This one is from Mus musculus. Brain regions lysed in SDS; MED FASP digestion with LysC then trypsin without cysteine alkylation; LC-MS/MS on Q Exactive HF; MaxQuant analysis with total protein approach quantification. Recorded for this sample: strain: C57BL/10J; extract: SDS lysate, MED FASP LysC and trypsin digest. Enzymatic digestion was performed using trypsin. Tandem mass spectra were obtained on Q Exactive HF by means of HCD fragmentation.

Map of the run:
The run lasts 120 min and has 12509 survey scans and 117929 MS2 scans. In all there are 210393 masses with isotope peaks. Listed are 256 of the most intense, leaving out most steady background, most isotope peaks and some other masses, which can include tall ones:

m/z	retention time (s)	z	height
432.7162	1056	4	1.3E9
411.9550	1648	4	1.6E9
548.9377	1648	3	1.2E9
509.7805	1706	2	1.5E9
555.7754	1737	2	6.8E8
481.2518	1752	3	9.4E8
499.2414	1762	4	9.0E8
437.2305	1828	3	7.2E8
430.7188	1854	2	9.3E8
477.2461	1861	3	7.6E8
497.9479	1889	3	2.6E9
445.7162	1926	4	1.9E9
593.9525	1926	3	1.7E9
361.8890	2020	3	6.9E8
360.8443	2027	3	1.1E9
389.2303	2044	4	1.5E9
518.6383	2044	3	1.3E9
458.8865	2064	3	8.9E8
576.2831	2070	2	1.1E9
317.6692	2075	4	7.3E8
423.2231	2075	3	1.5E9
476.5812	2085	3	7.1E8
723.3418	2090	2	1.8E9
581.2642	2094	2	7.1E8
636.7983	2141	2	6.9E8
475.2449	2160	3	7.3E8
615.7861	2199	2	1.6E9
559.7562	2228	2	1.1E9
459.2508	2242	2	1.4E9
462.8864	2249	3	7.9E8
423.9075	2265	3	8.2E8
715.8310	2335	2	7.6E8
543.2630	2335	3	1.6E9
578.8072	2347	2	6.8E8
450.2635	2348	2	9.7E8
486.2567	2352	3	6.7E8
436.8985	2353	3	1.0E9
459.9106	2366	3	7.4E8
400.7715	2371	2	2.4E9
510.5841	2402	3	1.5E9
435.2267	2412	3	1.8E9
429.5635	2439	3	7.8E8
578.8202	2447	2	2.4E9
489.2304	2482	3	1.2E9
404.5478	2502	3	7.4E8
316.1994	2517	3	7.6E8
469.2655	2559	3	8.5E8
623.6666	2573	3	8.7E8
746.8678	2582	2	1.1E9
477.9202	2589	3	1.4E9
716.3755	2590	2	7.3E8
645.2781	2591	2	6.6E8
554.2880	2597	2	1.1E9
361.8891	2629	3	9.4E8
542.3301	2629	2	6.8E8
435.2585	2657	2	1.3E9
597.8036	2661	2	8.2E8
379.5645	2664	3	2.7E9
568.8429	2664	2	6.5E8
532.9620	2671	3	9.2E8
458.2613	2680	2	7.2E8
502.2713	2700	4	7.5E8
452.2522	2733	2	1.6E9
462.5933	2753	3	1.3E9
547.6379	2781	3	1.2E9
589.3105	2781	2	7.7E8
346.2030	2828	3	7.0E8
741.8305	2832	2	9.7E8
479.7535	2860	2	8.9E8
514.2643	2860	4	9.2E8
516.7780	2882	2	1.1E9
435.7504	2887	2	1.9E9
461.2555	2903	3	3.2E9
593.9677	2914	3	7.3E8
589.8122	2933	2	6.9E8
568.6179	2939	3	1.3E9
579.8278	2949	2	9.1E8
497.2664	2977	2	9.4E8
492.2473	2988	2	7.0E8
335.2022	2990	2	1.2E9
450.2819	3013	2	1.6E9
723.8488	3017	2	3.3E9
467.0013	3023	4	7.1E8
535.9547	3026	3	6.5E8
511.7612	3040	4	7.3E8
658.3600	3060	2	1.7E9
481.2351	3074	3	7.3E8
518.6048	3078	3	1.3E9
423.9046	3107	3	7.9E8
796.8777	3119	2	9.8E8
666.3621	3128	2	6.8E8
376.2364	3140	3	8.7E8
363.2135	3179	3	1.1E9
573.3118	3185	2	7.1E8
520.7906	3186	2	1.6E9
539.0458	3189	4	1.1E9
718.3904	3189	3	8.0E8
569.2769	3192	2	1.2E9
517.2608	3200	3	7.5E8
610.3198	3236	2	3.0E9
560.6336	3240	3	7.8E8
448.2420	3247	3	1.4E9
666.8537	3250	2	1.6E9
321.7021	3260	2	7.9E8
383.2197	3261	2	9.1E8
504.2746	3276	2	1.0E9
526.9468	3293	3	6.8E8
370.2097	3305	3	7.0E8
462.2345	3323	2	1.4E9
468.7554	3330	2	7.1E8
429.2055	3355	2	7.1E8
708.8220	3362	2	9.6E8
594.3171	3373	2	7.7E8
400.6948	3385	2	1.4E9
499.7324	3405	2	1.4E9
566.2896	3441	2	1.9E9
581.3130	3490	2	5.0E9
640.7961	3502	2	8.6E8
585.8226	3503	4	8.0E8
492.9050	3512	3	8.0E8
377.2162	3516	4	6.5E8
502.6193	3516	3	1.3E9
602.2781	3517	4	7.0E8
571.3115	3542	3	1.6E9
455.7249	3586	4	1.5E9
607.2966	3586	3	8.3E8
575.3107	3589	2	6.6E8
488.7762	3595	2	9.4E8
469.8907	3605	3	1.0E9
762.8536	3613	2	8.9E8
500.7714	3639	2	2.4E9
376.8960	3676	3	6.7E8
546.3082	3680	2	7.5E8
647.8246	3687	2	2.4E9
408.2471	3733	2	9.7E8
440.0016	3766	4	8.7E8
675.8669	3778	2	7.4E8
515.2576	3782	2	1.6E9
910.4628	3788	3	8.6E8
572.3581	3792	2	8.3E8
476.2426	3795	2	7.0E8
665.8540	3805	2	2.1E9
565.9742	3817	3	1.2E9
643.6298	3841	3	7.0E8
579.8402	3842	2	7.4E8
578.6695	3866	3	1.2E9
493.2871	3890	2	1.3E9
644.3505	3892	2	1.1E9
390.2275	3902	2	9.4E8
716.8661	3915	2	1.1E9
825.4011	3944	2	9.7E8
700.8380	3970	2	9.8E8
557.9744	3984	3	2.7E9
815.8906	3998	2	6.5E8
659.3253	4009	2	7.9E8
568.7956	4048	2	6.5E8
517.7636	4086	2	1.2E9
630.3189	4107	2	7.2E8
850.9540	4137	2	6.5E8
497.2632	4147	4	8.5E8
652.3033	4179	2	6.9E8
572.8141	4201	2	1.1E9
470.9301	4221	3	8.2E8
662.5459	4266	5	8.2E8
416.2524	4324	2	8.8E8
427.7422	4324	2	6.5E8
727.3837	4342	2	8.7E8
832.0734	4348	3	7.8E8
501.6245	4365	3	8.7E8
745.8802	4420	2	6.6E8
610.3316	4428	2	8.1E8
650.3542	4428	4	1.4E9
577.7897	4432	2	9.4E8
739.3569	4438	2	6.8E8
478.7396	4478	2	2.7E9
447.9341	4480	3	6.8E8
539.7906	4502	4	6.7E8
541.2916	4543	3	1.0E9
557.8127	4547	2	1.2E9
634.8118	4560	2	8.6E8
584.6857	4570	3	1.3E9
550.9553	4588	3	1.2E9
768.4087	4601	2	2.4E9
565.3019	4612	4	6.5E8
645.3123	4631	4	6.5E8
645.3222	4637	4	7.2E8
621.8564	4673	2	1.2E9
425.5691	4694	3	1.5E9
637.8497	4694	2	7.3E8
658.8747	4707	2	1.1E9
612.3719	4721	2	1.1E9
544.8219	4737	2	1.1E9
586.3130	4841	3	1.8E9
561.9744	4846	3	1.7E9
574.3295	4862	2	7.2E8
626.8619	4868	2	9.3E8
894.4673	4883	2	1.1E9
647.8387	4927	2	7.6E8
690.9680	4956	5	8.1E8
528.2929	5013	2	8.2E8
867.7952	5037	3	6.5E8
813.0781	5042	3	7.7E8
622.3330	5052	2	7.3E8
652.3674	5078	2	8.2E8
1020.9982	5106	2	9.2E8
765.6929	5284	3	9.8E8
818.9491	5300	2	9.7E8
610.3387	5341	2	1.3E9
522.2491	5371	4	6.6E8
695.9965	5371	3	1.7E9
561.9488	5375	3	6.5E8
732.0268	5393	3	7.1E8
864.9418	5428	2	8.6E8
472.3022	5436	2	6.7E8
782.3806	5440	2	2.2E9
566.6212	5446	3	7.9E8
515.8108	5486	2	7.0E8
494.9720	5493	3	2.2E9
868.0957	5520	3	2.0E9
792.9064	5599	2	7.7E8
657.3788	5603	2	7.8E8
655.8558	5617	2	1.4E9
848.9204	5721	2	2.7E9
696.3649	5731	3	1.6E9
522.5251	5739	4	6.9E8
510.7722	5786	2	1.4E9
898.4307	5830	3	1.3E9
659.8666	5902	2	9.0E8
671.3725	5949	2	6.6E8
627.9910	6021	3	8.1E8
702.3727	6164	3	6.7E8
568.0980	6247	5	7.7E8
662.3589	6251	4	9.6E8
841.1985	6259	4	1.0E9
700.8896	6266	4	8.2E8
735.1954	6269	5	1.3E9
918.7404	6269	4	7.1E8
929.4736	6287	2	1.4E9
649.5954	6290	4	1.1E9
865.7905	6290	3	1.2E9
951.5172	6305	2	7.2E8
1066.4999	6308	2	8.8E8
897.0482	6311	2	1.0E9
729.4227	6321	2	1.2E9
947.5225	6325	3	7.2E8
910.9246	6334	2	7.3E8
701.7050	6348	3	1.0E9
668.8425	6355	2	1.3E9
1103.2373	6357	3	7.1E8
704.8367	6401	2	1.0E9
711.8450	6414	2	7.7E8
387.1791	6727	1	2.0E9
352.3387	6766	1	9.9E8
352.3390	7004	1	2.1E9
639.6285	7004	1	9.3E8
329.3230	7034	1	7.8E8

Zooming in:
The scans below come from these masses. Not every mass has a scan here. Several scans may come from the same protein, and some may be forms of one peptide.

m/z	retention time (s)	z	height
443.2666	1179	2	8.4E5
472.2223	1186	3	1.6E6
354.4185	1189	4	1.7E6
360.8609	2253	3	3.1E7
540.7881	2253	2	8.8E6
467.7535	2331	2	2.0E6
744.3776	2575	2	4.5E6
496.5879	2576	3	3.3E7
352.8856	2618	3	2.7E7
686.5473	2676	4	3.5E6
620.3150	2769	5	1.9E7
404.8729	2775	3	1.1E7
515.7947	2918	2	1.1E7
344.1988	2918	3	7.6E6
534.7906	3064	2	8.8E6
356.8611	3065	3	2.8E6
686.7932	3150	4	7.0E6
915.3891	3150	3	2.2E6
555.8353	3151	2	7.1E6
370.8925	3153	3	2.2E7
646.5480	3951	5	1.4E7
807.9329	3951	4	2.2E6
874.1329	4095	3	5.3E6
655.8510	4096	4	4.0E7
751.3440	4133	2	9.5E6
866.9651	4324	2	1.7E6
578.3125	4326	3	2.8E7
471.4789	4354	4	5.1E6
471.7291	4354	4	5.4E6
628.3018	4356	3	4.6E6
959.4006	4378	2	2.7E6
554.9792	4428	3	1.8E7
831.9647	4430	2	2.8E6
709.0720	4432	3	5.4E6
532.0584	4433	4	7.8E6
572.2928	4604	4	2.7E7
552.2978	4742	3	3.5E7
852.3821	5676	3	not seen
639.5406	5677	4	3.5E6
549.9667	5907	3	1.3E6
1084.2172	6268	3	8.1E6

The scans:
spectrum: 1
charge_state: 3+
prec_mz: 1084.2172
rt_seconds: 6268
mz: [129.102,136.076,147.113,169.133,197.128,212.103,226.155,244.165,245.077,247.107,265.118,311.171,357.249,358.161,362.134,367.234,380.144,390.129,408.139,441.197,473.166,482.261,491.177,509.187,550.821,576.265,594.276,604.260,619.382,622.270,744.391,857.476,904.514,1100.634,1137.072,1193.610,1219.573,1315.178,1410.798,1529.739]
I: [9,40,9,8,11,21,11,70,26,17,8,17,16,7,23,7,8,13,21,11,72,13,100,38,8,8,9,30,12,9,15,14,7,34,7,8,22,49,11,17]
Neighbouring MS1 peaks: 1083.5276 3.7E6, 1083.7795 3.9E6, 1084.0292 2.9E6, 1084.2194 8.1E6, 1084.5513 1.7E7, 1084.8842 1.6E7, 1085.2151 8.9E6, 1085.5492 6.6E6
Candidates:
  EDYTIPDEYRIGPYQPNVPVGIDYVIPK 90%
Annotation:
y1-H2O+ 129.10
imm. Y 136.08
y1+ 147.11
int VP-CO 169.13
int VP 197.13
int PN 212.10
y2-H2O+ 226.16
y2+ 244.17
b2+ 245.08
int YT-H2O 247.11
int YT 265.12
int PNV 311.17
y3+ 357.25
int PVGI 367.23
a3+ 380.14
b3-H2O+ 390.13
b3+ 408.14
int PVGID 482.26
b4-H2O+ 491.18
b4+ 509.19
y10++ 550.82
a5+ 594.28
b5-H2O+ 604.26
y5+ 619.38
b5+ 622.27
y8+ 904.51
y10+ 1100.63
y23++ 1315.18
y13+ 1410.80

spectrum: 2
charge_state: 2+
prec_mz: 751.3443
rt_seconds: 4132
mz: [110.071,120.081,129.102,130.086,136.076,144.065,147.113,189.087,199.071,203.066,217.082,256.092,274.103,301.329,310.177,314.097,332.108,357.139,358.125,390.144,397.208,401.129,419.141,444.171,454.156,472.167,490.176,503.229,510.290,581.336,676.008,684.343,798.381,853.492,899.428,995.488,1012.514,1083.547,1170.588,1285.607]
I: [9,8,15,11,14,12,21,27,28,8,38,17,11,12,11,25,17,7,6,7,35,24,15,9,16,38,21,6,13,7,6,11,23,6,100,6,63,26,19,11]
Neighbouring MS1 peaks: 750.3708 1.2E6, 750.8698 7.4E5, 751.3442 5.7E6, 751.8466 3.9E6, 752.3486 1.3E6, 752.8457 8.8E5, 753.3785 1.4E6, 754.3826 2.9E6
Candidates:
  DTDSAITNCALSYK 99%
Annotation:
y1-H2O+ 129.10
y1-NH3+ 130.09
imm. Y 136.08
y1+ 147.11
a2+ 189.09
b2-H2O+ 199.07
int DS 203.07
b2+ 217.08
int DSA-H2O 256.09
int DSA 274.10
y2+ 310.18
b3-H2O+ 314.10
b3+ 332.11
int TNCA 390.14
y3+ 397.21
b4-H2O+ 401.13
b4+ 419.14
b5-H2O+ 472.17
b5+ 490.18
y4+ 510.29
y5+ 581.34
y6+ 684.34
y7+ 798.38
y8+ 899.43
y9-NH3+ 995.49
y9+ 1012.51
y10+ 1083.55
y11+ 1170.59
y12+ 1285.61

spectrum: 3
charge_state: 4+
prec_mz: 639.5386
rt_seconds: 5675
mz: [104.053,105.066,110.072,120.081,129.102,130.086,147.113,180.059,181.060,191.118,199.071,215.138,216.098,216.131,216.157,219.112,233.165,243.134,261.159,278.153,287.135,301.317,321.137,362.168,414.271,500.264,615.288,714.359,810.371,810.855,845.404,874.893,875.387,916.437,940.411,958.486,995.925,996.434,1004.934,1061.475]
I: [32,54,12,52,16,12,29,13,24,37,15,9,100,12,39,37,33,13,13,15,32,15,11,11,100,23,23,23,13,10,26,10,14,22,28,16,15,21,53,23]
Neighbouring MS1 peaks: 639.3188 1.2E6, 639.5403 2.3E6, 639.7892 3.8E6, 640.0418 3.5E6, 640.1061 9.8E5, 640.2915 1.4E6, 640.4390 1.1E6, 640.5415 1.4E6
Candidates:
  SQAFIEMETREDAMAMVDHCLK 99%
Annotation:
imm. M 104.05
imm. H 110.07
imm. F 120.08
y1-H2O+ 129.10
y1-NH3+ 130.09
y1+ 147.11
int AF-CO 191.12
b2-NH3+ 199.07
int IE-CO 215.14
b2+ 216.10
int AF 219.11
int FI-CO 233.17
int IE 243.13
int FI 261.16
b3+ 287.14
y4+ 500.26
y5+ 615.29
y6+ 714.36
y14++ 810.37
y7+ 845.40
y15++ 874.89
y8+ 916.44
y16++ 940.41
y17-H2O++ 995.93
y17-H2O++ M+1 996.43
y17++ 1004.93
y18++ 1061.48

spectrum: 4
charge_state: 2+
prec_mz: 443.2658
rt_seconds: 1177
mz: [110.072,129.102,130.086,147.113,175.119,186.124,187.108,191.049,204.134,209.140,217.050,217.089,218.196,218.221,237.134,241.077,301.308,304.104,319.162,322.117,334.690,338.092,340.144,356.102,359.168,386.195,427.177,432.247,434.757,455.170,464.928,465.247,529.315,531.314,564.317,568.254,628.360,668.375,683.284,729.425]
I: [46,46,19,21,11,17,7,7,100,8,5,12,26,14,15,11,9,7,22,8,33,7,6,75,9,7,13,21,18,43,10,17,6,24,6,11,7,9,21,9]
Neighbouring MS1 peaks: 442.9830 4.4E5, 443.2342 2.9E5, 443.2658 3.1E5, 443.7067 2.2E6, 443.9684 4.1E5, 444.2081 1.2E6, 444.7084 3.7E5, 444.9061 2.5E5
Candidates:
  RSIPVSAR 90%
Annotation:
y1+ 175.12
parent-NH3++ 434.76
y5+ 529.32
y7+ 729.43
Likely co-fragmented peptide: DCHVIDGK, 2+, precursor 443.71. Ions: y1+ 147.11, y2+ 204.13, y3+ 319.16, b3+ 356.10, y4+ 432.25, b4+ 455.17, y5+ 531.31, b5+ 568.25, y6+ 668.38, b6+ 683.28

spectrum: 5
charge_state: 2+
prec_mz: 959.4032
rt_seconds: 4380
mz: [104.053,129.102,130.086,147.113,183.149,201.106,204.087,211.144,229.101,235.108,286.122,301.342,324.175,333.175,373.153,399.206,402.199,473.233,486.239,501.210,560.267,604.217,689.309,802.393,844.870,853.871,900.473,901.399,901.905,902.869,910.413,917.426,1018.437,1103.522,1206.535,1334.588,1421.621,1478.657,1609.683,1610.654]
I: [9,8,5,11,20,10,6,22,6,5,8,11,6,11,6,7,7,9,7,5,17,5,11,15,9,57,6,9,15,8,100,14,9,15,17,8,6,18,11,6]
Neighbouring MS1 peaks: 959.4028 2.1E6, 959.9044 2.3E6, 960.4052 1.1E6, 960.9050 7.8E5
Candidates:
  LPMGSQCSVDLESAS(ph)GEK 95%
Annotation:
imm. M 104.05
y1-H2O+ 129.10
y1-NH3+ 130.09
y1+ 147.11
a2+ 183.15
int PM-CO 201.11
b2+ 211.14
int PM 229.10
int PMG 286.12
b3-H2O+ 324.18
y3+ 333.18
int PMGS 373.15
b4+ 399.21
y4-H3PO4+ 402.20
y5-H3PO4+ 473.23
b5+ 486.24
int PMGSQ 501.21
y6-H3PO4+ 560.27
y7-H3PO4+ 689.31
y8-H3PO4+ 802.39
y17-H3PO4++ 853.87
y17++ 902.87
parent-H3PO4++ 910.41
y9-H3PO4+ 917.43
b10+ 1018.44
y11-H3PO4+ 1103.52
y12-H3PO4+ 1206.54
y13-H3PO4+ 1334.59
y14-H3PO4+ 1421.62
y15-H3PO4+ 1478.66
y16-H3PO4+ 1609.68

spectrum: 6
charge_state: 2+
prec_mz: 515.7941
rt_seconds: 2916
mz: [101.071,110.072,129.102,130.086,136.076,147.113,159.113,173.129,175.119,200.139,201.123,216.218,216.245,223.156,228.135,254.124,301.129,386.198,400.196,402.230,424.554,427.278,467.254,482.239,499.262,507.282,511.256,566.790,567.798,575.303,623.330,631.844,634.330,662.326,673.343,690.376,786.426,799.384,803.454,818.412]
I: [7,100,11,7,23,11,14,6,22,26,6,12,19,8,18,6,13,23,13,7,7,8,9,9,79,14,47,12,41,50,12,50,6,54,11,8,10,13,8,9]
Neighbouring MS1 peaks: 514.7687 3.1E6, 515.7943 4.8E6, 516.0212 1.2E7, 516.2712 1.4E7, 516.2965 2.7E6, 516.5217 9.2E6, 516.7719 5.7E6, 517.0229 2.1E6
Candidates:
  NLIEVMRR 90%
Annotation:
y1+ 175.12
a2+ 200.14
b2+ 228.14
y6++ 402.23
parent-NH3++ 507.28
y5-NH3+ 673.34
y5+ 690.38
y6-NH3+ 786.43
y6+ 803.45

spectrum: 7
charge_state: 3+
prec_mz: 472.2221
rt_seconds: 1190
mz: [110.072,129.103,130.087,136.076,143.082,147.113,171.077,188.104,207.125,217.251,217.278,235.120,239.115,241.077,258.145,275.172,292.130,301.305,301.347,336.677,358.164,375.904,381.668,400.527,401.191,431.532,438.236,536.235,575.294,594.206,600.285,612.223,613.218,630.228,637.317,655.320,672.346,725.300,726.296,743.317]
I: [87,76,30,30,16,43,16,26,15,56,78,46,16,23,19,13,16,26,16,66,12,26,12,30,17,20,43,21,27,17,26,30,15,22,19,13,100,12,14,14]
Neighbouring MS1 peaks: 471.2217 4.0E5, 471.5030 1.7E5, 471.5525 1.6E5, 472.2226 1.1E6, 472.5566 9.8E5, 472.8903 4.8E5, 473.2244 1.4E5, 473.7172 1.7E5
Candidates:
  NTHCSSLPHYQK 99%
Annotation:
imm. H 110.07
y1-H2O+ 129.10
y1-NH3+ 130.09
imm. Y 136.08
y1+ 147.11
a2+ 188.10
int PH-CO 207.13
int PH 235.12
int TH 239.12
int HC 241.08
y2-NH3+ 258.15
y2+ 275.17
int YQ 292.13
y5++ 336.68
y10+++ 400.53
y3+ 438.24
y4+ 575.29
y10++ 600.29
b6-H2O+ 612.22
b6+ 630.23
y5-NH3+ 655.32
y5+ 672.35
b7-H2O+ 725.30
b7-NH3+ 726.30
b7+ 743.32

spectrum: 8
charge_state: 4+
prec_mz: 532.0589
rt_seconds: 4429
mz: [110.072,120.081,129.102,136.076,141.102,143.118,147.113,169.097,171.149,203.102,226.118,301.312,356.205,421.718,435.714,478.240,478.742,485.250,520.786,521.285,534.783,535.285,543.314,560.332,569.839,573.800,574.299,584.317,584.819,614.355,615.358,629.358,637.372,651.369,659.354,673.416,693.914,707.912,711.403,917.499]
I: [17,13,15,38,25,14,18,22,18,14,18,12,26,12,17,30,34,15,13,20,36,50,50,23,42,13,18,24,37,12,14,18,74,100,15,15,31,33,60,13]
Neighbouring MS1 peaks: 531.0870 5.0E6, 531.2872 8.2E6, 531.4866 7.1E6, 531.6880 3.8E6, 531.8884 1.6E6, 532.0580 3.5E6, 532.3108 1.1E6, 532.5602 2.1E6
Candidates:
  RSIPVSARVATYLPAPEGLK 90%
Annotation:
y1-H2O+ 129.10
imm. Y 136.08
y1+ 147.11
y5+ 543.31
b11++ 569.84
y6+ 614.36
b12++ 651.37
b13++ 707.91

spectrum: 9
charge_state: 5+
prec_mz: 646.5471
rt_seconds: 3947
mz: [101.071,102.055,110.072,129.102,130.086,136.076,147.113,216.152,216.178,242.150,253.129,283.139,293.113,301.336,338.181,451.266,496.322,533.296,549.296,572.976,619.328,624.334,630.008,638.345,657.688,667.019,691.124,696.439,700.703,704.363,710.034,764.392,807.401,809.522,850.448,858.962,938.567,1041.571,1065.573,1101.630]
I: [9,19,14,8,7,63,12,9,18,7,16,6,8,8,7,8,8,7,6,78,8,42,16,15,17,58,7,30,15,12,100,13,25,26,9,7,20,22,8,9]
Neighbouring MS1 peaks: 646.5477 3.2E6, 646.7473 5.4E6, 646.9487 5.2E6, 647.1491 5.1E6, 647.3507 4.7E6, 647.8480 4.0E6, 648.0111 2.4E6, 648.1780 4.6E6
Candidates:
  SLRRPETSYRQTGLAPGQEYEISLHIVK 90%
Annotation:
imm. Q 101.07
imm. E 102.06
imm. H 110.07
y1-H2O+ 129.10
y1-NH3+ 130.09
imm. Y 136.08
y1+ 147.11
int GLA 242.15
int PGQ 283.14
int EY 293.11
int SLH 338.18
int ISLH 451.27
y4+ 496.32
b14+++ 549.30
b15+++ 572.98
b17+++ 624.33
b18+++ 667.02
y6+ 696.44
b19+++ 710.03
b20+++ 764.39
b21+++ 807.40
y7+ 809.52
b15-NH3++ 850.45
b15++ 858.96
y8+ 938.57
y9+ 1101.63

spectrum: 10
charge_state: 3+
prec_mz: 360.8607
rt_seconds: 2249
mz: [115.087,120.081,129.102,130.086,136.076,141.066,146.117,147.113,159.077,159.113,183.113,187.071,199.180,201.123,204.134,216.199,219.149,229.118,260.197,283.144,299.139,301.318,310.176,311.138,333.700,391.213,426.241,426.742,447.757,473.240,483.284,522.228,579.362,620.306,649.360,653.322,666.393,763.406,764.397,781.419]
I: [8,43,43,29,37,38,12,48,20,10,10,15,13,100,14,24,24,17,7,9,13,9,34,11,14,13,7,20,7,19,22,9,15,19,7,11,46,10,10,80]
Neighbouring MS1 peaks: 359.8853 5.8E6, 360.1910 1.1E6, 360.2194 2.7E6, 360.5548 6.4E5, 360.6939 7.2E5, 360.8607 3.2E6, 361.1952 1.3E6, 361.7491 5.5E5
Candidates:
  ADIDSYRIK 99%
Annotation:
y1-H2O+ 129.10
y1-NH3+ 130.09
imm. Y 136.08
y1+ 147.11
a2+ 159.08
b2+ 187.07
y2+ 260.20
y5++ 333.70
y6++ 391.21
y7++ 447.76
int DSYR 522.23
y4+ 579.36
y5-NH3+ 649.36
y5+ 666.39
y6-H2O+ 763.41
y6-NH3+ 764.40
y6+ 781.42

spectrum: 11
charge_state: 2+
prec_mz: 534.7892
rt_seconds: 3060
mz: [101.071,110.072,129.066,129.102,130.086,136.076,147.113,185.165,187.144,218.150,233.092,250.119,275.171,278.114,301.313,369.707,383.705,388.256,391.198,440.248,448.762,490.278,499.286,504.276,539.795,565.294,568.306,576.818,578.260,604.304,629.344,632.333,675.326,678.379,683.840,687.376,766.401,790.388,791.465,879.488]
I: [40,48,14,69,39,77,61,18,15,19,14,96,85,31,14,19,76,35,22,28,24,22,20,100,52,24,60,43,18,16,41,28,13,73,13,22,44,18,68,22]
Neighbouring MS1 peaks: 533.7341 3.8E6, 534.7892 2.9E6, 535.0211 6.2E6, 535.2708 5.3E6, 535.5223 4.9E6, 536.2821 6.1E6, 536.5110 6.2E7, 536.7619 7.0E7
Candidates:
  NYILMRMK 99%
Annotation:
y1-H2O+ 129.10
y1-NH3+ 130.09
imm. Y 136.08
y1+ 147.11
a2+ 250.12
b2+ 278.11
b3+ 391.20
b4+ 504.28
y4+ 565.29
y5+ 678.38
y6+ 791.47

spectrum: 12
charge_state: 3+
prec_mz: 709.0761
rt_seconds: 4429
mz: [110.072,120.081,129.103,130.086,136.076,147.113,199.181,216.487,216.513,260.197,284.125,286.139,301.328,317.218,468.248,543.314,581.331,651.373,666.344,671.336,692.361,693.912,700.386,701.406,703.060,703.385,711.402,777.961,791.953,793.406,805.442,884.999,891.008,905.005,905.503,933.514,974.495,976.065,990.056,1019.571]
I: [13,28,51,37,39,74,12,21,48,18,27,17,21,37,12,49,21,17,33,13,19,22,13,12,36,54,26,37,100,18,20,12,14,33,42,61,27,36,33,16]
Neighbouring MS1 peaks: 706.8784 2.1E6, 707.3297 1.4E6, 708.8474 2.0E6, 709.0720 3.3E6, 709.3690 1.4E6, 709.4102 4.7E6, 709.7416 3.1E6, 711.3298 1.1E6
The same neutral mass as scan 8, in a different charge state and at about the same time. Shared peaks include scan 8's b12++, y1+ and y5+.
Candidates:
  RSIPVSARVATYLPAPEGLK 90%
Annotation:
y1-H2O+ 129.10
y1-NH3+ 130.09
imm. Y 136.08
y1+ 147.11
y2+ 260.20
int PEG 284.13
y3+ 317.22
y5+ 543.31
b12++ 651.37
b15++ 791.95
y17++ 885.00
b17++ 905.01
b17++ M+1 905.50
b18++ 933.51
b19++ 990.06

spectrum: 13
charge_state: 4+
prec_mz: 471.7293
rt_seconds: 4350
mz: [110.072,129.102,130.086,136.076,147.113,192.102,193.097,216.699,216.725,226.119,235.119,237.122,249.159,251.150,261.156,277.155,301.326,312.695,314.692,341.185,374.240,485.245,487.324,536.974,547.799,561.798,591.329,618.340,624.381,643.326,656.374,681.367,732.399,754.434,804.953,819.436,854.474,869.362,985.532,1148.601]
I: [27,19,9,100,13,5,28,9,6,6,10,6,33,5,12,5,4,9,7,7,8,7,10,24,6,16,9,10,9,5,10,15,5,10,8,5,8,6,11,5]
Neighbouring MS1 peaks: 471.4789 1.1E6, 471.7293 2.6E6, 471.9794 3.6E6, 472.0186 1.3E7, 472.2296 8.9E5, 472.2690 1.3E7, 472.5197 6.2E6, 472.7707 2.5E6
Candidates:
  GYPHLCSICDLPVHSNK at M+1 90%
Annotation:
imm. H 110.07
y1-H2O+ 129.10
y1-NH3+ 130.09
imm. Y 136.08
y1+ 147.11
a2+ 193.10
int PH 235.12
int HL 251.15
y2+ 261.16
y6++ 341.19
y4+ 485.25
y6+ 681.37

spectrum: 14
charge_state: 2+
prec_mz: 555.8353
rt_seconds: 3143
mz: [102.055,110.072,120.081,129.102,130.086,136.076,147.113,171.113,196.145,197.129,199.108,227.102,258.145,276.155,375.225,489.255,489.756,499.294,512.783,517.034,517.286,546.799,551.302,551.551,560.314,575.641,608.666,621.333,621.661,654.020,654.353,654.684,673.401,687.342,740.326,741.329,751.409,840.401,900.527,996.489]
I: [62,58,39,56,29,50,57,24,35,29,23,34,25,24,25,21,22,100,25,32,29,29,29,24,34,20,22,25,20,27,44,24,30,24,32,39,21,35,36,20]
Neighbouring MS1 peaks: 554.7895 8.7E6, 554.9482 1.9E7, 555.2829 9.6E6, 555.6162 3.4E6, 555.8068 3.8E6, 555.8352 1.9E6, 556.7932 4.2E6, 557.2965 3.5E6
Candidates:
  LPNLLGRAEK 99%
Annotation:
imm. E 102.06
y1-H2O+ 129.10
y1-NH3+ 130.09
y1+ 147.11
y2-H2O+ 258.15
y2+ 276.16
y9++ 499.29
y5+ 560.31
y6+ 673.40
y8+ 900.53

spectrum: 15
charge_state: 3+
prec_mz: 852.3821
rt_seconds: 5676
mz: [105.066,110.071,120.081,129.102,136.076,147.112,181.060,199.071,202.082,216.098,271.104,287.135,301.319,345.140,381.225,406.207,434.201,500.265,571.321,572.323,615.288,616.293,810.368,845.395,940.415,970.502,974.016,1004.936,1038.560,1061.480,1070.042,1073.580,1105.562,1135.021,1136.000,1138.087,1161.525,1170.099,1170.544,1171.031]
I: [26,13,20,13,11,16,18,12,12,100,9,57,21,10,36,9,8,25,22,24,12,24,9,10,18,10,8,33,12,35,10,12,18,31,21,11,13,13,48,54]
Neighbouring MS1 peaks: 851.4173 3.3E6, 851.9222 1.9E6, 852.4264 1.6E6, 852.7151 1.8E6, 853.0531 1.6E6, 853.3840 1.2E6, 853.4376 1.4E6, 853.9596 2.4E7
The same neutral mass as scan 3, in a different charge state and at about the same time. Shared peaks include scan 3's y1+, y4+, y5+, y7+, y14++, y16++, y17++ and y18++.
Candidates:
  SQAFIEMETREDAMAMVDHCLK 90%
Annotation:
imm. H 110.07
imm. F 120.08
y1-H2O+ 129.10
y1+ 147.11
b2-NH3+ 199.07
b2+ 216.10
b3+ 287.14
a4+ 406.21
b4+ 434.20
y4+ 500.27
y5+ 615.29
y14++ 810.37
y7+ 845.40
y16++ 940.42
y17++ 1004.94
y18++ 1061.48
y19++ 1135.02
y20-H2O++ 1161.53
y20++ 1170.54

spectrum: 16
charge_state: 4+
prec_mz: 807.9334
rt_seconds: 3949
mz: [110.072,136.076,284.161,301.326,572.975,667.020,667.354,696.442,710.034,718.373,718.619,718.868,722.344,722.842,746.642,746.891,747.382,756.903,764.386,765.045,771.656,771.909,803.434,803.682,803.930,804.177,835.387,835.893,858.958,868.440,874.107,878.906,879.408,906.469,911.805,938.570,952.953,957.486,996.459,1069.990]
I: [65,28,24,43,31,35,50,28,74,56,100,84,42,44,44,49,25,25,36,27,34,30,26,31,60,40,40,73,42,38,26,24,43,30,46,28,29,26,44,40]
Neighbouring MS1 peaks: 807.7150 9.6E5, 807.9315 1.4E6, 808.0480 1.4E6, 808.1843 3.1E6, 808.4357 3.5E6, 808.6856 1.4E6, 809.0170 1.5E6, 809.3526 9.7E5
Same neutral mass as scan 9, at another charge and at about the same time. Recurring here: scan 9's b15++, b15+++, b18+++, b19+++, b20+++, y6+ and y8+.
Candidates:
  SLRRPETSYRQTGLAPGQEYEISLHIVK 90%
Annotation:
imm. H 110.07
imm. Y 136.08
b15+++ 572.98
b18+++ 667.02
b18+++ M+1 667.35
y6+ 696.44
b19+++ 710.03
y13++ 756.90
b20+++ 764.39
parent-H2O++++ 803.43
parent-NH3++++ 803.68
parent-NH3++++ M+1 803.93
parent-NH3++++ M+2 804.18
b15++ 858.96
b23+++ 874.11
b24+++ 911.81
y8+ 938.57
b25+++ 957.49

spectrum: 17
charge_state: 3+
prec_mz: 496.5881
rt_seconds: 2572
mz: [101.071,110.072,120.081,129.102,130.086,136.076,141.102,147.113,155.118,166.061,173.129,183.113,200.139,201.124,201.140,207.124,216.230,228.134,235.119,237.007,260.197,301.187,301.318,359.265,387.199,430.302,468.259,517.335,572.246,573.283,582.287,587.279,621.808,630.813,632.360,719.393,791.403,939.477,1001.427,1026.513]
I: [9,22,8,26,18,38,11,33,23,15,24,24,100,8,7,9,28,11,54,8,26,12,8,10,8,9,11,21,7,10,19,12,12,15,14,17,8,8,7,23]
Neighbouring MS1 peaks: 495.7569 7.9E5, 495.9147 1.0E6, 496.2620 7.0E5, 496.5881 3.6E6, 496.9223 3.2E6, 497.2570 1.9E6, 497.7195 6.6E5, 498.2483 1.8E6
Candidates:
  NLPHSGYSDSAVLK 99%
Annotation:
imm. H 110.07
y1-H2O+ 129.10
y1-NH3+ 130.09
imm. Y 136.08
y1+ 147.11
a2+ 200.14
int PH-CO 207.12
b2+ 228.13
int PH 235.12
y2+ 260.20
y3+ 359.27
y4+ 430.30
y5+ 517.34
y11-H2O++ 573.28
y11++ 582.29
y12-H2O++ 621.81
y12++ 630.81
y6+ 632.36
y7+ 719.39
y9+ 939.48
y10+ 1026.51

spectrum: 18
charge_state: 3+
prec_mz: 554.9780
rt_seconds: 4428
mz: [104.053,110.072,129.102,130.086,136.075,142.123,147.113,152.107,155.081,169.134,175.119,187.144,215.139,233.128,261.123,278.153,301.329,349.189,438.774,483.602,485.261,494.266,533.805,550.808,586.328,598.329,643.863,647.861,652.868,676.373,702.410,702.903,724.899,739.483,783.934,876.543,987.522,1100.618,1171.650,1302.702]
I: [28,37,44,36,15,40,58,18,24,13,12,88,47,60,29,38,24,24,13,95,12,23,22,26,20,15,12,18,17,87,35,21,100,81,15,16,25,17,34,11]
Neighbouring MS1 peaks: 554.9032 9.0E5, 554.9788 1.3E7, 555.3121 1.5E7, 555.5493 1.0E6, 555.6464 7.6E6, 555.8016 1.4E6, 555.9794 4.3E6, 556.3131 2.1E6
Candidates:
  LTPGVEYRVSVIAMK 99%
Annotation:
imm. M 104.05
y1-H2O+ 129.10
y1-NH3+ 130.09
imm. Y 136.08
y1+ 147.11
int PG 155.08
a2+ 187.14
b2+ 215.14
y2-NH3+ 261.12
y2+ 278.15
y3+ 349.19
y13+++ 483.60
y9++ 533.81
y10++ 598.33
y11++ 647.86
y12++ 676.37
y13++ 724.90

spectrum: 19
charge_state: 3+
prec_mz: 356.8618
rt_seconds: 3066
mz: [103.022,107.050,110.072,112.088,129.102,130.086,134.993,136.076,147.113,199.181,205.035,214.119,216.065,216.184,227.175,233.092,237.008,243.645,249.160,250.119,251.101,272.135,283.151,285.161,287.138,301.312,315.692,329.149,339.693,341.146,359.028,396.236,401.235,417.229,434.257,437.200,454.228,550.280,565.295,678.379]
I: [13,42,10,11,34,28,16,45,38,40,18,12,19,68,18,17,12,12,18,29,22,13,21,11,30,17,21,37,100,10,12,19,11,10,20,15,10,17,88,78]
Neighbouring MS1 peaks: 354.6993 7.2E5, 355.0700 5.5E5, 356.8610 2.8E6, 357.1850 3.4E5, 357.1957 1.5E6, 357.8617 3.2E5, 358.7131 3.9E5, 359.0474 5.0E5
The same neutral mass as scan 11, in a different charge state and at about the same time. Recurring here: that scan's y1+, y4+ and y5+.
Candidates:
  NYILMRMK 99%
Annotation:
imm. R-NH3 112.09
y1-H2O+ 129.10
y1-NH3+ 130.09
imm. Y 136.08
y1+ 147.11
int IL-CO 199.18
int IL 227.18
a2+ 250.12
y4++ 283.15
y5++ 339.69
y6++ 396.24
int LMR 401.24
y3-NH3+ 417.23
y3+ 434.26
y4+ 565.30
y5+ 678.38

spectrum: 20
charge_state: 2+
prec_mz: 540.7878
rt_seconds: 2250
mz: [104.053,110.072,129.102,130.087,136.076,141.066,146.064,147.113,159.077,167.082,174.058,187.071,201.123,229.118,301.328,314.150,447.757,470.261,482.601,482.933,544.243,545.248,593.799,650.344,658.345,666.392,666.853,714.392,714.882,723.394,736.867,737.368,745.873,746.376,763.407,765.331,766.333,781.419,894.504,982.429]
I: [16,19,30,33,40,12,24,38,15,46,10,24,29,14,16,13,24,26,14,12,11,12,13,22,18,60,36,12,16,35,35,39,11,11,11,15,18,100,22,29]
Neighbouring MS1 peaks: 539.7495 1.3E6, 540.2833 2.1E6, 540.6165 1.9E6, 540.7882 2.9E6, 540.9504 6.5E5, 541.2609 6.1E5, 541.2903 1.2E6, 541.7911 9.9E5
Same neutral mass as scan 10, at another charge and at about the same time. Recurring here: that scan's b2+, y1+, y5+, y6+ and y7++.
Candidates:
  ADIDSYRIK 99%
Annotation:
y1-H2O+ 129.10
y1-NH3+ 130.09
imm. Y 136.08
y1+ 147.11
a2+ 159.08
b2+ 187.07
y7++ 447.76
y5+ 666.39
y6-H2O+ 763.41
y6+ 781.42
y7+ 894.50

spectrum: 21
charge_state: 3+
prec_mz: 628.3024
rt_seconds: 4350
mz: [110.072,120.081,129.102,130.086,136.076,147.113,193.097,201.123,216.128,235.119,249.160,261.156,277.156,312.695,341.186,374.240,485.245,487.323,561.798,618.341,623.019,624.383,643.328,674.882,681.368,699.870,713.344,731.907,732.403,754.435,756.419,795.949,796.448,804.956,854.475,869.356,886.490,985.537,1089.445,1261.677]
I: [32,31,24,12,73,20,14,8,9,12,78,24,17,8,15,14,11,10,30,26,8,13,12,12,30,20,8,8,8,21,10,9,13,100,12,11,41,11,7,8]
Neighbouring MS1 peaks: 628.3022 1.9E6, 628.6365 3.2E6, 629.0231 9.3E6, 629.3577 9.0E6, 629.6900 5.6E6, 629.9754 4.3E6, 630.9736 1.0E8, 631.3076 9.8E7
Candidates:
  GYPHLCSICDLPVHSNK 90%
Annotation:
imm. H 110.07
y1-H2O+ 129.10
y1-NH3+ 130.09
imm. Y 136.08
y1+ 147.11
a2+ 193.10
y2+ 261.16
y6++ 341.19
y4+ 485.25
y6+ 681.37
b10+ 1089.45

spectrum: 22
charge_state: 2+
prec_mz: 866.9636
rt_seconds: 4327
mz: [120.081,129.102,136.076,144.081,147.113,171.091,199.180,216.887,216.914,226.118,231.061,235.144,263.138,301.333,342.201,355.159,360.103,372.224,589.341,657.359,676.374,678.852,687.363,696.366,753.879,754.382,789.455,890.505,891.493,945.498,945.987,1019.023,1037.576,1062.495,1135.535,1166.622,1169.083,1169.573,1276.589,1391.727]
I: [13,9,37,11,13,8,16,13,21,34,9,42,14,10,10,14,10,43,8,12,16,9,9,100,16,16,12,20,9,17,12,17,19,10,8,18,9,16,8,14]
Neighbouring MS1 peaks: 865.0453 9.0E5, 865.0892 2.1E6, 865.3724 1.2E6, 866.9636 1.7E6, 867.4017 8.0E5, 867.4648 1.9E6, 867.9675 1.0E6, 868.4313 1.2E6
Candidates:
  LLDPQEFTLSGTQRK 99%
Annotation:
imm. F 120.08
y1-H2O+ 129.10
y1+ 147.11
a2+ 199.18
int PQ 226.12
b3+ 342.20
int PQE 355.16
y5+ 589.34
y6+ 676.37
y12-H2O++ 687.36
y13++ 753.88
y13++ M+1 754.38
y7+ 789.46
y8+ 890.51
y9+ 1037.58
y10+ 1166.62
y12+ 1391.73

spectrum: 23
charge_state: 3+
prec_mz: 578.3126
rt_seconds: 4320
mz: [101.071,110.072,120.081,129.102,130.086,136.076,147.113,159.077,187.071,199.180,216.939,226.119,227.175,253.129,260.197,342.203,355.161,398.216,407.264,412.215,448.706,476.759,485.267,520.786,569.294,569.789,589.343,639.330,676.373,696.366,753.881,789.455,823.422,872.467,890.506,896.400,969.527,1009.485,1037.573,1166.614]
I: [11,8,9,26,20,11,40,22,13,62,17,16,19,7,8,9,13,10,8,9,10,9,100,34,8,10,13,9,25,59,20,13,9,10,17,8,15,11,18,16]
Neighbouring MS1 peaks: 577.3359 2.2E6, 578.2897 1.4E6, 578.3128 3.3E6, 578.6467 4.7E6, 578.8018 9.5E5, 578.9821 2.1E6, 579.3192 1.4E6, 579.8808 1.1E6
Same neutral mass as scan 22, at another charge and at about the same time. The peaks in common include scan 22's y1+, y5+, y6+, y7+, y8+, y9+, y10+ and y13++.
Candidates:
  LLDPQEFTLSGTQRK 99%
Annotation:
imm. Q 101.07
imm. F 120.08
y1-H2O+ 129.10
y1-NH3+ 130.09
y1+ 147.11
int GT 159.08
a2+ 199.18
int PQ 226.12
b2+ 227.18
b3+ 342.20
int PQE 355.16
y5+ 589.34
y11-NH3++ 639.33
y6+ 676.37
y13++ 753.88
y7+ 789.46
y8+ 890.51
y9+ 1037.57
y10+ 1166.61

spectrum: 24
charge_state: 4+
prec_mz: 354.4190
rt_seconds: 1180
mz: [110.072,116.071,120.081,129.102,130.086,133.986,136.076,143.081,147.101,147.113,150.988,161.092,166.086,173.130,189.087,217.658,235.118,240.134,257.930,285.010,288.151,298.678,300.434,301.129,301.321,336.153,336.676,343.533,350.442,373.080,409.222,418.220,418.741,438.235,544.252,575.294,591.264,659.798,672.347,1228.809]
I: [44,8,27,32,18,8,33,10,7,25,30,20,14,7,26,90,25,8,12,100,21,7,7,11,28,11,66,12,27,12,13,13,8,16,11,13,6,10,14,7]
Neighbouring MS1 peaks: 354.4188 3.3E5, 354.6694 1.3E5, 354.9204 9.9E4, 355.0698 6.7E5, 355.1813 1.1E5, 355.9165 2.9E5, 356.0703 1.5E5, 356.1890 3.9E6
The same neutral mass as scan 7, in a different charge state and at about the same time. Recurring here: scan 7's y1+, y3+, y4+, y5+ and y5++.
Candidates:
  NTHCSSLPHYQK 90%
Annotation:
imm. H 110.07
y1-H2O+ 129.10
y1-NH3+ 130.09
imm. Y 136.08
y1+ 147.11
y4++ 288.15
y5++ 336.68
y3+ 438.24
y4+ 575.29
y5+ 672.35

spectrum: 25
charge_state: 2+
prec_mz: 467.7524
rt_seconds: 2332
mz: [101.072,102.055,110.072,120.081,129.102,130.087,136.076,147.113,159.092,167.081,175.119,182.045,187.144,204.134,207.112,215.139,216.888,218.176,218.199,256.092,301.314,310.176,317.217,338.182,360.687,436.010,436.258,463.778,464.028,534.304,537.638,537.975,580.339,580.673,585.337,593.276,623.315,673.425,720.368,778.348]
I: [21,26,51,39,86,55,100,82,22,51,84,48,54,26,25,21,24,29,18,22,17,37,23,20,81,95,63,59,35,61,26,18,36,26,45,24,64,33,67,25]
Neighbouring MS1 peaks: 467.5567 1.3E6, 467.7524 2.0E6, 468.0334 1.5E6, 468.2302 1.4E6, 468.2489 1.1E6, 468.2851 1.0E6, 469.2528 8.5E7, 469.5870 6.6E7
Candidates:
  LTPGVEYR 65%
Annotation:
imm. E 102.06
imm. Y 136.08
y1+ 175.12
a2+ 187.14
b2+ 215.14
y2+ 338.18
y6++ 360.69
y5+ 623.32
y6+ 720.37

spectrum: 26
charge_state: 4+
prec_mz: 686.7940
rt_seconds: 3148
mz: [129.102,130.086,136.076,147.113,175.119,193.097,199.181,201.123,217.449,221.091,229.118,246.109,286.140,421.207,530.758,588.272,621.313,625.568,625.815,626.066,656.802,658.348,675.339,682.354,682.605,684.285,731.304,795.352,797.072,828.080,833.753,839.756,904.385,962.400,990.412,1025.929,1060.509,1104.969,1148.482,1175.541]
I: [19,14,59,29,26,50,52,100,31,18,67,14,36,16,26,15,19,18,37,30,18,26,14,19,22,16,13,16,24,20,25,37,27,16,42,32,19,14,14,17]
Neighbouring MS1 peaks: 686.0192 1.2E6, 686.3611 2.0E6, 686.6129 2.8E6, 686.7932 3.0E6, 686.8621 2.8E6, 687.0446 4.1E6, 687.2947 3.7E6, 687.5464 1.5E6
Candidates:
  VEGYSGTAGDSMNYHN(deam)GRSFSTYDK 98%
Annotation:
y1-H2O+ 129.10
y1-NH3+ 130.09
imm. Y 136.08
y1+ 147.11
int GY-CO 193.10
a2+ 201.12
int GY 221.09
b2+ 229.12
int SGT 246.11
b3+ 286.14
y9++ 530.76
y10++ 588.27
y11++ 656.80
y18+++ 684.29
y13++ 795.35
y15++ 904.39
y17++ 990.41
y18++ 1025.93
y9+ 1060.51
y20++ 1104.97
y21++ 1148.48
y10+ 1175.54

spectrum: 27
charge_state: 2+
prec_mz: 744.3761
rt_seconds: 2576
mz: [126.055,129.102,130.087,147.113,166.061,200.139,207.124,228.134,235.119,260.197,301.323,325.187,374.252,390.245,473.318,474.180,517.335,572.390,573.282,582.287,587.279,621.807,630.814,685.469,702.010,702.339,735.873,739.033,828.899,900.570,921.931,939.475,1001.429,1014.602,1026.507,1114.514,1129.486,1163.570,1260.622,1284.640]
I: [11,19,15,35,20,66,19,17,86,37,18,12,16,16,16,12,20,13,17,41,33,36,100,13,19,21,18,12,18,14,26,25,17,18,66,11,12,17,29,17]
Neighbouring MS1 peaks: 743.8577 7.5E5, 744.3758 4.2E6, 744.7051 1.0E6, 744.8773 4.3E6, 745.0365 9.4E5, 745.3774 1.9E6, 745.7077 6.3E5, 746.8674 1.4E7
Same neutral mass as scan 17, in a different charge state and at about the same time. Shared peaks include scan 17's b2+, y1+, y2+, y5+, y9+, y10+, y11++ and y12++.
Candidates:
  NLPHSGYSDSAVLK 99%
Annotation:
y1-H2O+ 129.10
y1-NH3+ 130.09
y1+ 147.11
a2+ 200.14
int PH-CO 207.12
b2+ 228.13
int PH 235.12
y2+ 260.20
b3+ 325.19
y5+ 517.34
y11-H2O++ 573.28
y11++ 582.29
y12-H2O++ 621.81
y12++ 630.81
y9+ 939.48
y10+ 1026.51
b11+ 1129.49
y11+ 1163.57
y12+ 1260.62

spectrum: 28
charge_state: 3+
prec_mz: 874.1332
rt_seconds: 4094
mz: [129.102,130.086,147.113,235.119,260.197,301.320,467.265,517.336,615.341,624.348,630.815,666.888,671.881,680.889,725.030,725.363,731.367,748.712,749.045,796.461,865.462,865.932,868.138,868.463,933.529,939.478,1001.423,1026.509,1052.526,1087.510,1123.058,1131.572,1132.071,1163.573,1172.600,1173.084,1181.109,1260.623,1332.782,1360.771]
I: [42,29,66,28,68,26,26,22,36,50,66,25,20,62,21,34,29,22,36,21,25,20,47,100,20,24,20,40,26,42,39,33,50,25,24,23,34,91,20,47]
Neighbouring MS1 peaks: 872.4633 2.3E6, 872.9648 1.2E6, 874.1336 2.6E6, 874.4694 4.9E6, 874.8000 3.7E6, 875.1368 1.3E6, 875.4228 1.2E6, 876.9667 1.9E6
Compared with scan 17, this peptide measures about 1132.64 Da heavier. Recurring here: scan 17's y1+, y2+, y5+, y9+, y10+ and y12++. Moved by the same mass: that scan's b2+ to 1360.77 (b12+ here).
Candidates:
  QELGRVIHLSNLPHSGYSDSAVLK 90%
Annotation:
y1-H2O+ 129.10
y1-NH3+ 130.09
y1+ 147.11
int PH 235.12
y2+ 260.20
b8++ 467.27
y5+ 517.34
y6-NH3+ 615.34
b11++ 624.35
y12++ 630.82
b12-H2O++ 671.88
b12++ 680.89
b7+ 796.46
parent-H2O+++ 868.14
parent-NH3+++ 868.46
b8+ 933.53
y9+ 939.48
y10+ 1026.51
b19++ 1052.53
b21-NH3++ 1123.06
b21++ 1131.57
b21++ M+1 1132.07
y11+ 1163.57
b22-NH3++ 1172.60
b22++ 1181.11
y12+ 1260.62
a12+ 1332.78
b12+ 1360.77

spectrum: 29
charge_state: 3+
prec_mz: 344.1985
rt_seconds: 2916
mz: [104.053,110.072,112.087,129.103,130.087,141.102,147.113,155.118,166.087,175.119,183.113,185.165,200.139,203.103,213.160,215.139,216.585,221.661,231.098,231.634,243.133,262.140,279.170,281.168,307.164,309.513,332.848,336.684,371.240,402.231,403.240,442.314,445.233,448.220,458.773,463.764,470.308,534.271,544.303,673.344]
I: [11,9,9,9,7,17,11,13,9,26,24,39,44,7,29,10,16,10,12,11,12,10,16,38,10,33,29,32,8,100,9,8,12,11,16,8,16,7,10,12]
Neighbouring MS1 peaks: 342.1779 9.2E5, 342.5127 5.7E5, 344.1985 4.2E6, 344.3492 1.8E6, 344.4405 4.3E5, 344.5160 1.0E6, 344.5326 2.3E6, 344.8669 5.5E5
Candidates:
  NLIEVMRR 99%
Annotation:
imm. M 104.05
imm. R-NH3 112.09
y1+ 175.12
a2+ 200.14
int IE-CO 215.14
y3++ 231.63
int IE 243.13
y4++ 281.17
y5-H2O++ 336.68
y6++ 402.23
y3-NH3+ 445.23
y7++ 458.77
y4-NH3+ 544.30
y5-NH3+ 673.34

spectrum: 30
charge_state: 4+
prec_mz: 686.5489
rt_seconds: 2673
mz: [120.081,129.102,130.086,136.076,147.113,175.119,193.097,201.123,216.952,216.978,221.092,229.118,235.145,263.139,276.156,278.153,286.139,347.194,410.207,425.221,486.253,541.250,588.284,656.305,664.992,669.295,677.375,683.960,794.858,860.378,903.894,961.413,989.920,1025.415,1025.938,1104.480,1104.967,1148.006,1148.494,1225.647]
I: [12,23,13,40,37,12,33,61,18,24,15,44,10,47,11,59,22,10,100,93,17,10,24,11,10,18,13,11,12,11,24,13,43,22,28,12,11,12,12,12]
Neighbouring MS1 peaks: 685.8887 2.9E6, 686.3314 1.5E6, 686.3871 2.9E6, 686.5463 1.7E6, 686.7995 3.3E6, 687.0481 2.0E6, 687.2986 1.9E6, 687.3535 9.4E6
Against scan 26, the neutral mass is about 0.98 Da lighter. The peaks in common include that scan's b2+, b3+ and y1+. Shifted by that mass, divided by the ion's charge: scan 26's y11++ to 656.31, y13++ to 794.86, y15++ to 903.89, y17++ to 989.92, y18+++ to 683.96.
Candidates:
  VEGYSGTAGDSMNYHNGRSFSTYDK 99%
Annotation:
imm. F 120.08
y1-H2O+ 129.10
y1-NH3+ 130.09
imm. Y 136.08
y1+ 147.11
a2+ 201.12
b2+ 229.12
b3+ 286.14
y11++ 656.31
y18+++ 683.96
y13++ 794.86
y14++ 860.38
y15++ 903.89
y16++ 961.41
y17++ 989.92
y20++ 1104.48

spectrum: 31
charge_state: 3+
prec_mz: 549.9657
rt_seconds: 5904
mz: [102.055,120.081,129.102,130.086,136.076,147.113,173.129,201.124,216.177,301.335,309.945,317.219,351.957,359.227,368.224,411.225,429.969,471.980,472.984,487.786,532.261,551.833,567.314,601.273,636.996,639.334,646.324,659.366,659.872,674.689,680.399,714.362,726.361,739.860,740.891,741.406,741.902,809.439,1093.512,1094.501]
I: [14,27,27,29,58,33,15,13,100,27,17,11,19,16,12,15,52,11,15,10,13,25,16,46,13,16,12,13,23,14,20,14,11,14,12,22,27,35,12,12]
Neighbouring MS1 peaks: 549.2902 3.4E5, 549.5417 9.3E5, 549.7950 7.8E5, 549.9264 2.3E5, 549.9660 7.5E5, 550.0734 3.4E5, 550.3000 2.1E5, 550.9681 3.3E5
Candidates:
  PLAEIDSIELSYGIK 99%
Annotation:
imm. E 102.06
y1-H2O+ 129.10
y1-NH3+ 130.09
imm. Y 136.08
y1+ 147.11
y3+ 317.22
b4+ 411.23
y5+ 567.31
b6+ 639.33
y6+ 680.40
b7+ 726.36
y7+ 809.44

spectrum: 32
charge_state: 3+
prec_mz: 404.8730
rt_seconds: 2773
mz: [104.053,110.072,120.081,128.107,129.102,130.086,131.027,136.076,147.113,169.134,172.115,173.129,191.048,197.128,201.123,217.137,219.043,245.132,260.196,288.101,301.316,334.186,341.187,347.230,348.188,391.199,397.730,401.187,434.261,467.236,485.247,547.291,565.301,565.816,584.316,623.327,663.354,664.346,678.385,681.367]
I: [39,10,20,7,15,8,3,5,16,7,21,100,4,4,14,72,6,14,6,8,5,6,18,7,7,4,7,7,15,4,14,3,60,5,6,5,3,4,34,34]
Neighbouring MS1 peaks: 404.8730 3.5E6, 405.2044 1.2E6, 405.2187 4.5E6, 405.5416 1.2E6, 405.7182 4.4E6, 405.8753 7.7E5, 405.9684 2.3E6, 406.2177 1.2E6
Compared with scan 21, this peptide measures about 670.29 Da lighter. Recurring here: scan 21's y1+, y4+, y6+ and y6++.
Candidates:
  SICDLPVHSNK 99%
Annotation:
imm. H 110.07
y1-H2O+ 129.10
y1-NH3+ 130.09
y1+ 147.11
a2+ 173.13
b2+ 201.12
int PVH 334.19
y6++ 341.19
y3+ 348.19
y7++ 397.73
y4-H2O+ 467.24
y4+ 485.25
y5+ 584.32
y6-H2O+ 663.35
y6-NH3+ 664.35
y6+ 681.37

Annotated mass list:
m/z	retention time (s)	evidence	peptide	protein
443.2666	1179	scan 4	RSIPVSAR	Tnc
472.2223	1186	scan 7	NTHCSSLPHYQK	Matr3
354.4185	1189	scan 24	NTHCSSLPHYQK	Matr3
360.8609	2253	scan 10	ADIDSYRIK	Tnc
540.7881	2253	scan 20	ADIDSYRIK	Tnc
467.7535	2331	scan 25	LTPGVEYR (uncertain)	Tnc, if the peptide is right
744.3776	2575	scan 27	NLPHSGYSDSAVLK	Matr3
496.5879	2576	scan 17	NLPHSGYSDSAVLK	Matr3
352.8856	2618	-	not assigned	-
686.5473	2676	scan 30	VEGYSGTAGDSMNYHNGRSFSTYDK	Tnc
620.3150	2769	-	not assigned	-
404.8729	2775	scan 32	SICDLPVHSNK	Matr3
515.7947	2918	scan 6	NLIEVMRR	Samm50
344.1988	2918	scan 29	NLIEVMRR	Samm50
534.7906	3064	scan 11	NYILMRMK	Matr3
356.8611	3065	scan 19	NYILMRMK	Matr3
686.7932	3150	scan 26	VEGYSGTAGDSMNYHN(deam)GRSFSTYDK	Tnc
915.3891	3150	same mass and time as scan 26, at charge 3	VEGYSGTAGDSMNYHN(deam)GRSFSTYDK	Tnc
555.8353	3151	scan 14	LPNLLGRAEK	Samm50
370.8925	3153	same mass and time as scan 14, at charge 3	LPNLLGRAEK	Samm50
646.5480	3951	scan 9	SLRRPETSYRQTGLAPGQEYEISLHIVK	Tnc
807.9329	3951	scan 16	SLRRPETSYRQTGLAPGQEYEISLHIVK	Tnc
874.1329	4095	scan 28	QELGRVIHLSNLPHSGYSDSAVLK	Matr3
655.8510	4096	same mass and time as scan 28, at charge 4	QELGRVIHLSNLPHSGYSDSAVLK	Matr3
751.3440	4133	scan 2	DTDSAITNCALSYK	Tnc
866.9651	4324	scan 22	LLDPQEFTLSGTQRK	Tnc
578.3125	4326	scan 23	LLDPQEFTLSGTQRK	Tnc
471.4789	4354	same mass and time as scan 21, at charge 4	GYPHLCSICDLPVHSNK	Matr3
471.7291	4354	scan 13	GYPHLCSICDLPVHSNK at M+1	Matr3
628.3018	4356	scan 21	GYPHLCSICDLPVHSNK	Matr3
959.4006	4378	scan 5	LPMGSQCSVDLESAS(ph)GEK	Tnc
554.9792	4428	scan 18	LTPGVEYRVSVIAMK	Tnc
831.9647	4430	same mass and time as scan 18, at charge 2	LTPGVEYRVSVIAMK	Tnc
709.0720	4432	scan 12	RSIPVSARVATYLPAPEGLK	Tnc
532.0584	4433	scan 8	RSIPVSARVATYLPAPEGLK	Tnc
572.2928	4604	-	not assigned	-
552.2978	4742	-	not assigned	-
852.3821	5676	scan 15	SQAFIEMETREDAMAMVDHCLK	Matr3
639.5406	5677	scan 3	SQAFIEMETREDAMAMVDHCLK	Matr3
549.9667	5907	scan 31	PLAEIDSIELSYGIK	Tnc
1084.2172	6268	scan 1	EDYTIPDEYRIGPYQPNVPVGIDYVIPK	Matr3

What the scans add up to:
- Scans 1, 3, 7, 11, 13, 15, 17, 19, 21, 24, 27, 28 and 32: 8 peptides of Matrin-3 (Matr3, Q8K310). These scans cover residues 288-304, 492-515, 525-554, 770-797 and 817-828 of its 846 residues.
- Scans 2, 4, 5, 8, 9, 10, 12, 16, 18, 20, 22, 23, 26, 30 and 31: 10 peptides of Tenascin (Tnc, Q80YX1). These scans cover residues 58-75, 700-719, 760-787, 826-840, 918-926, 1478-1492, 1678-1692 and 2012-2050 of its 2110 residues. Scan 25 may belong here too.
- Scans 6, 14 and 29: 2 peptides of Sorting and assembly machinery component 50 homolog (Samm50, Q8BGH2). These scans cover residues 75-82 and 149-158 of its 469 residues.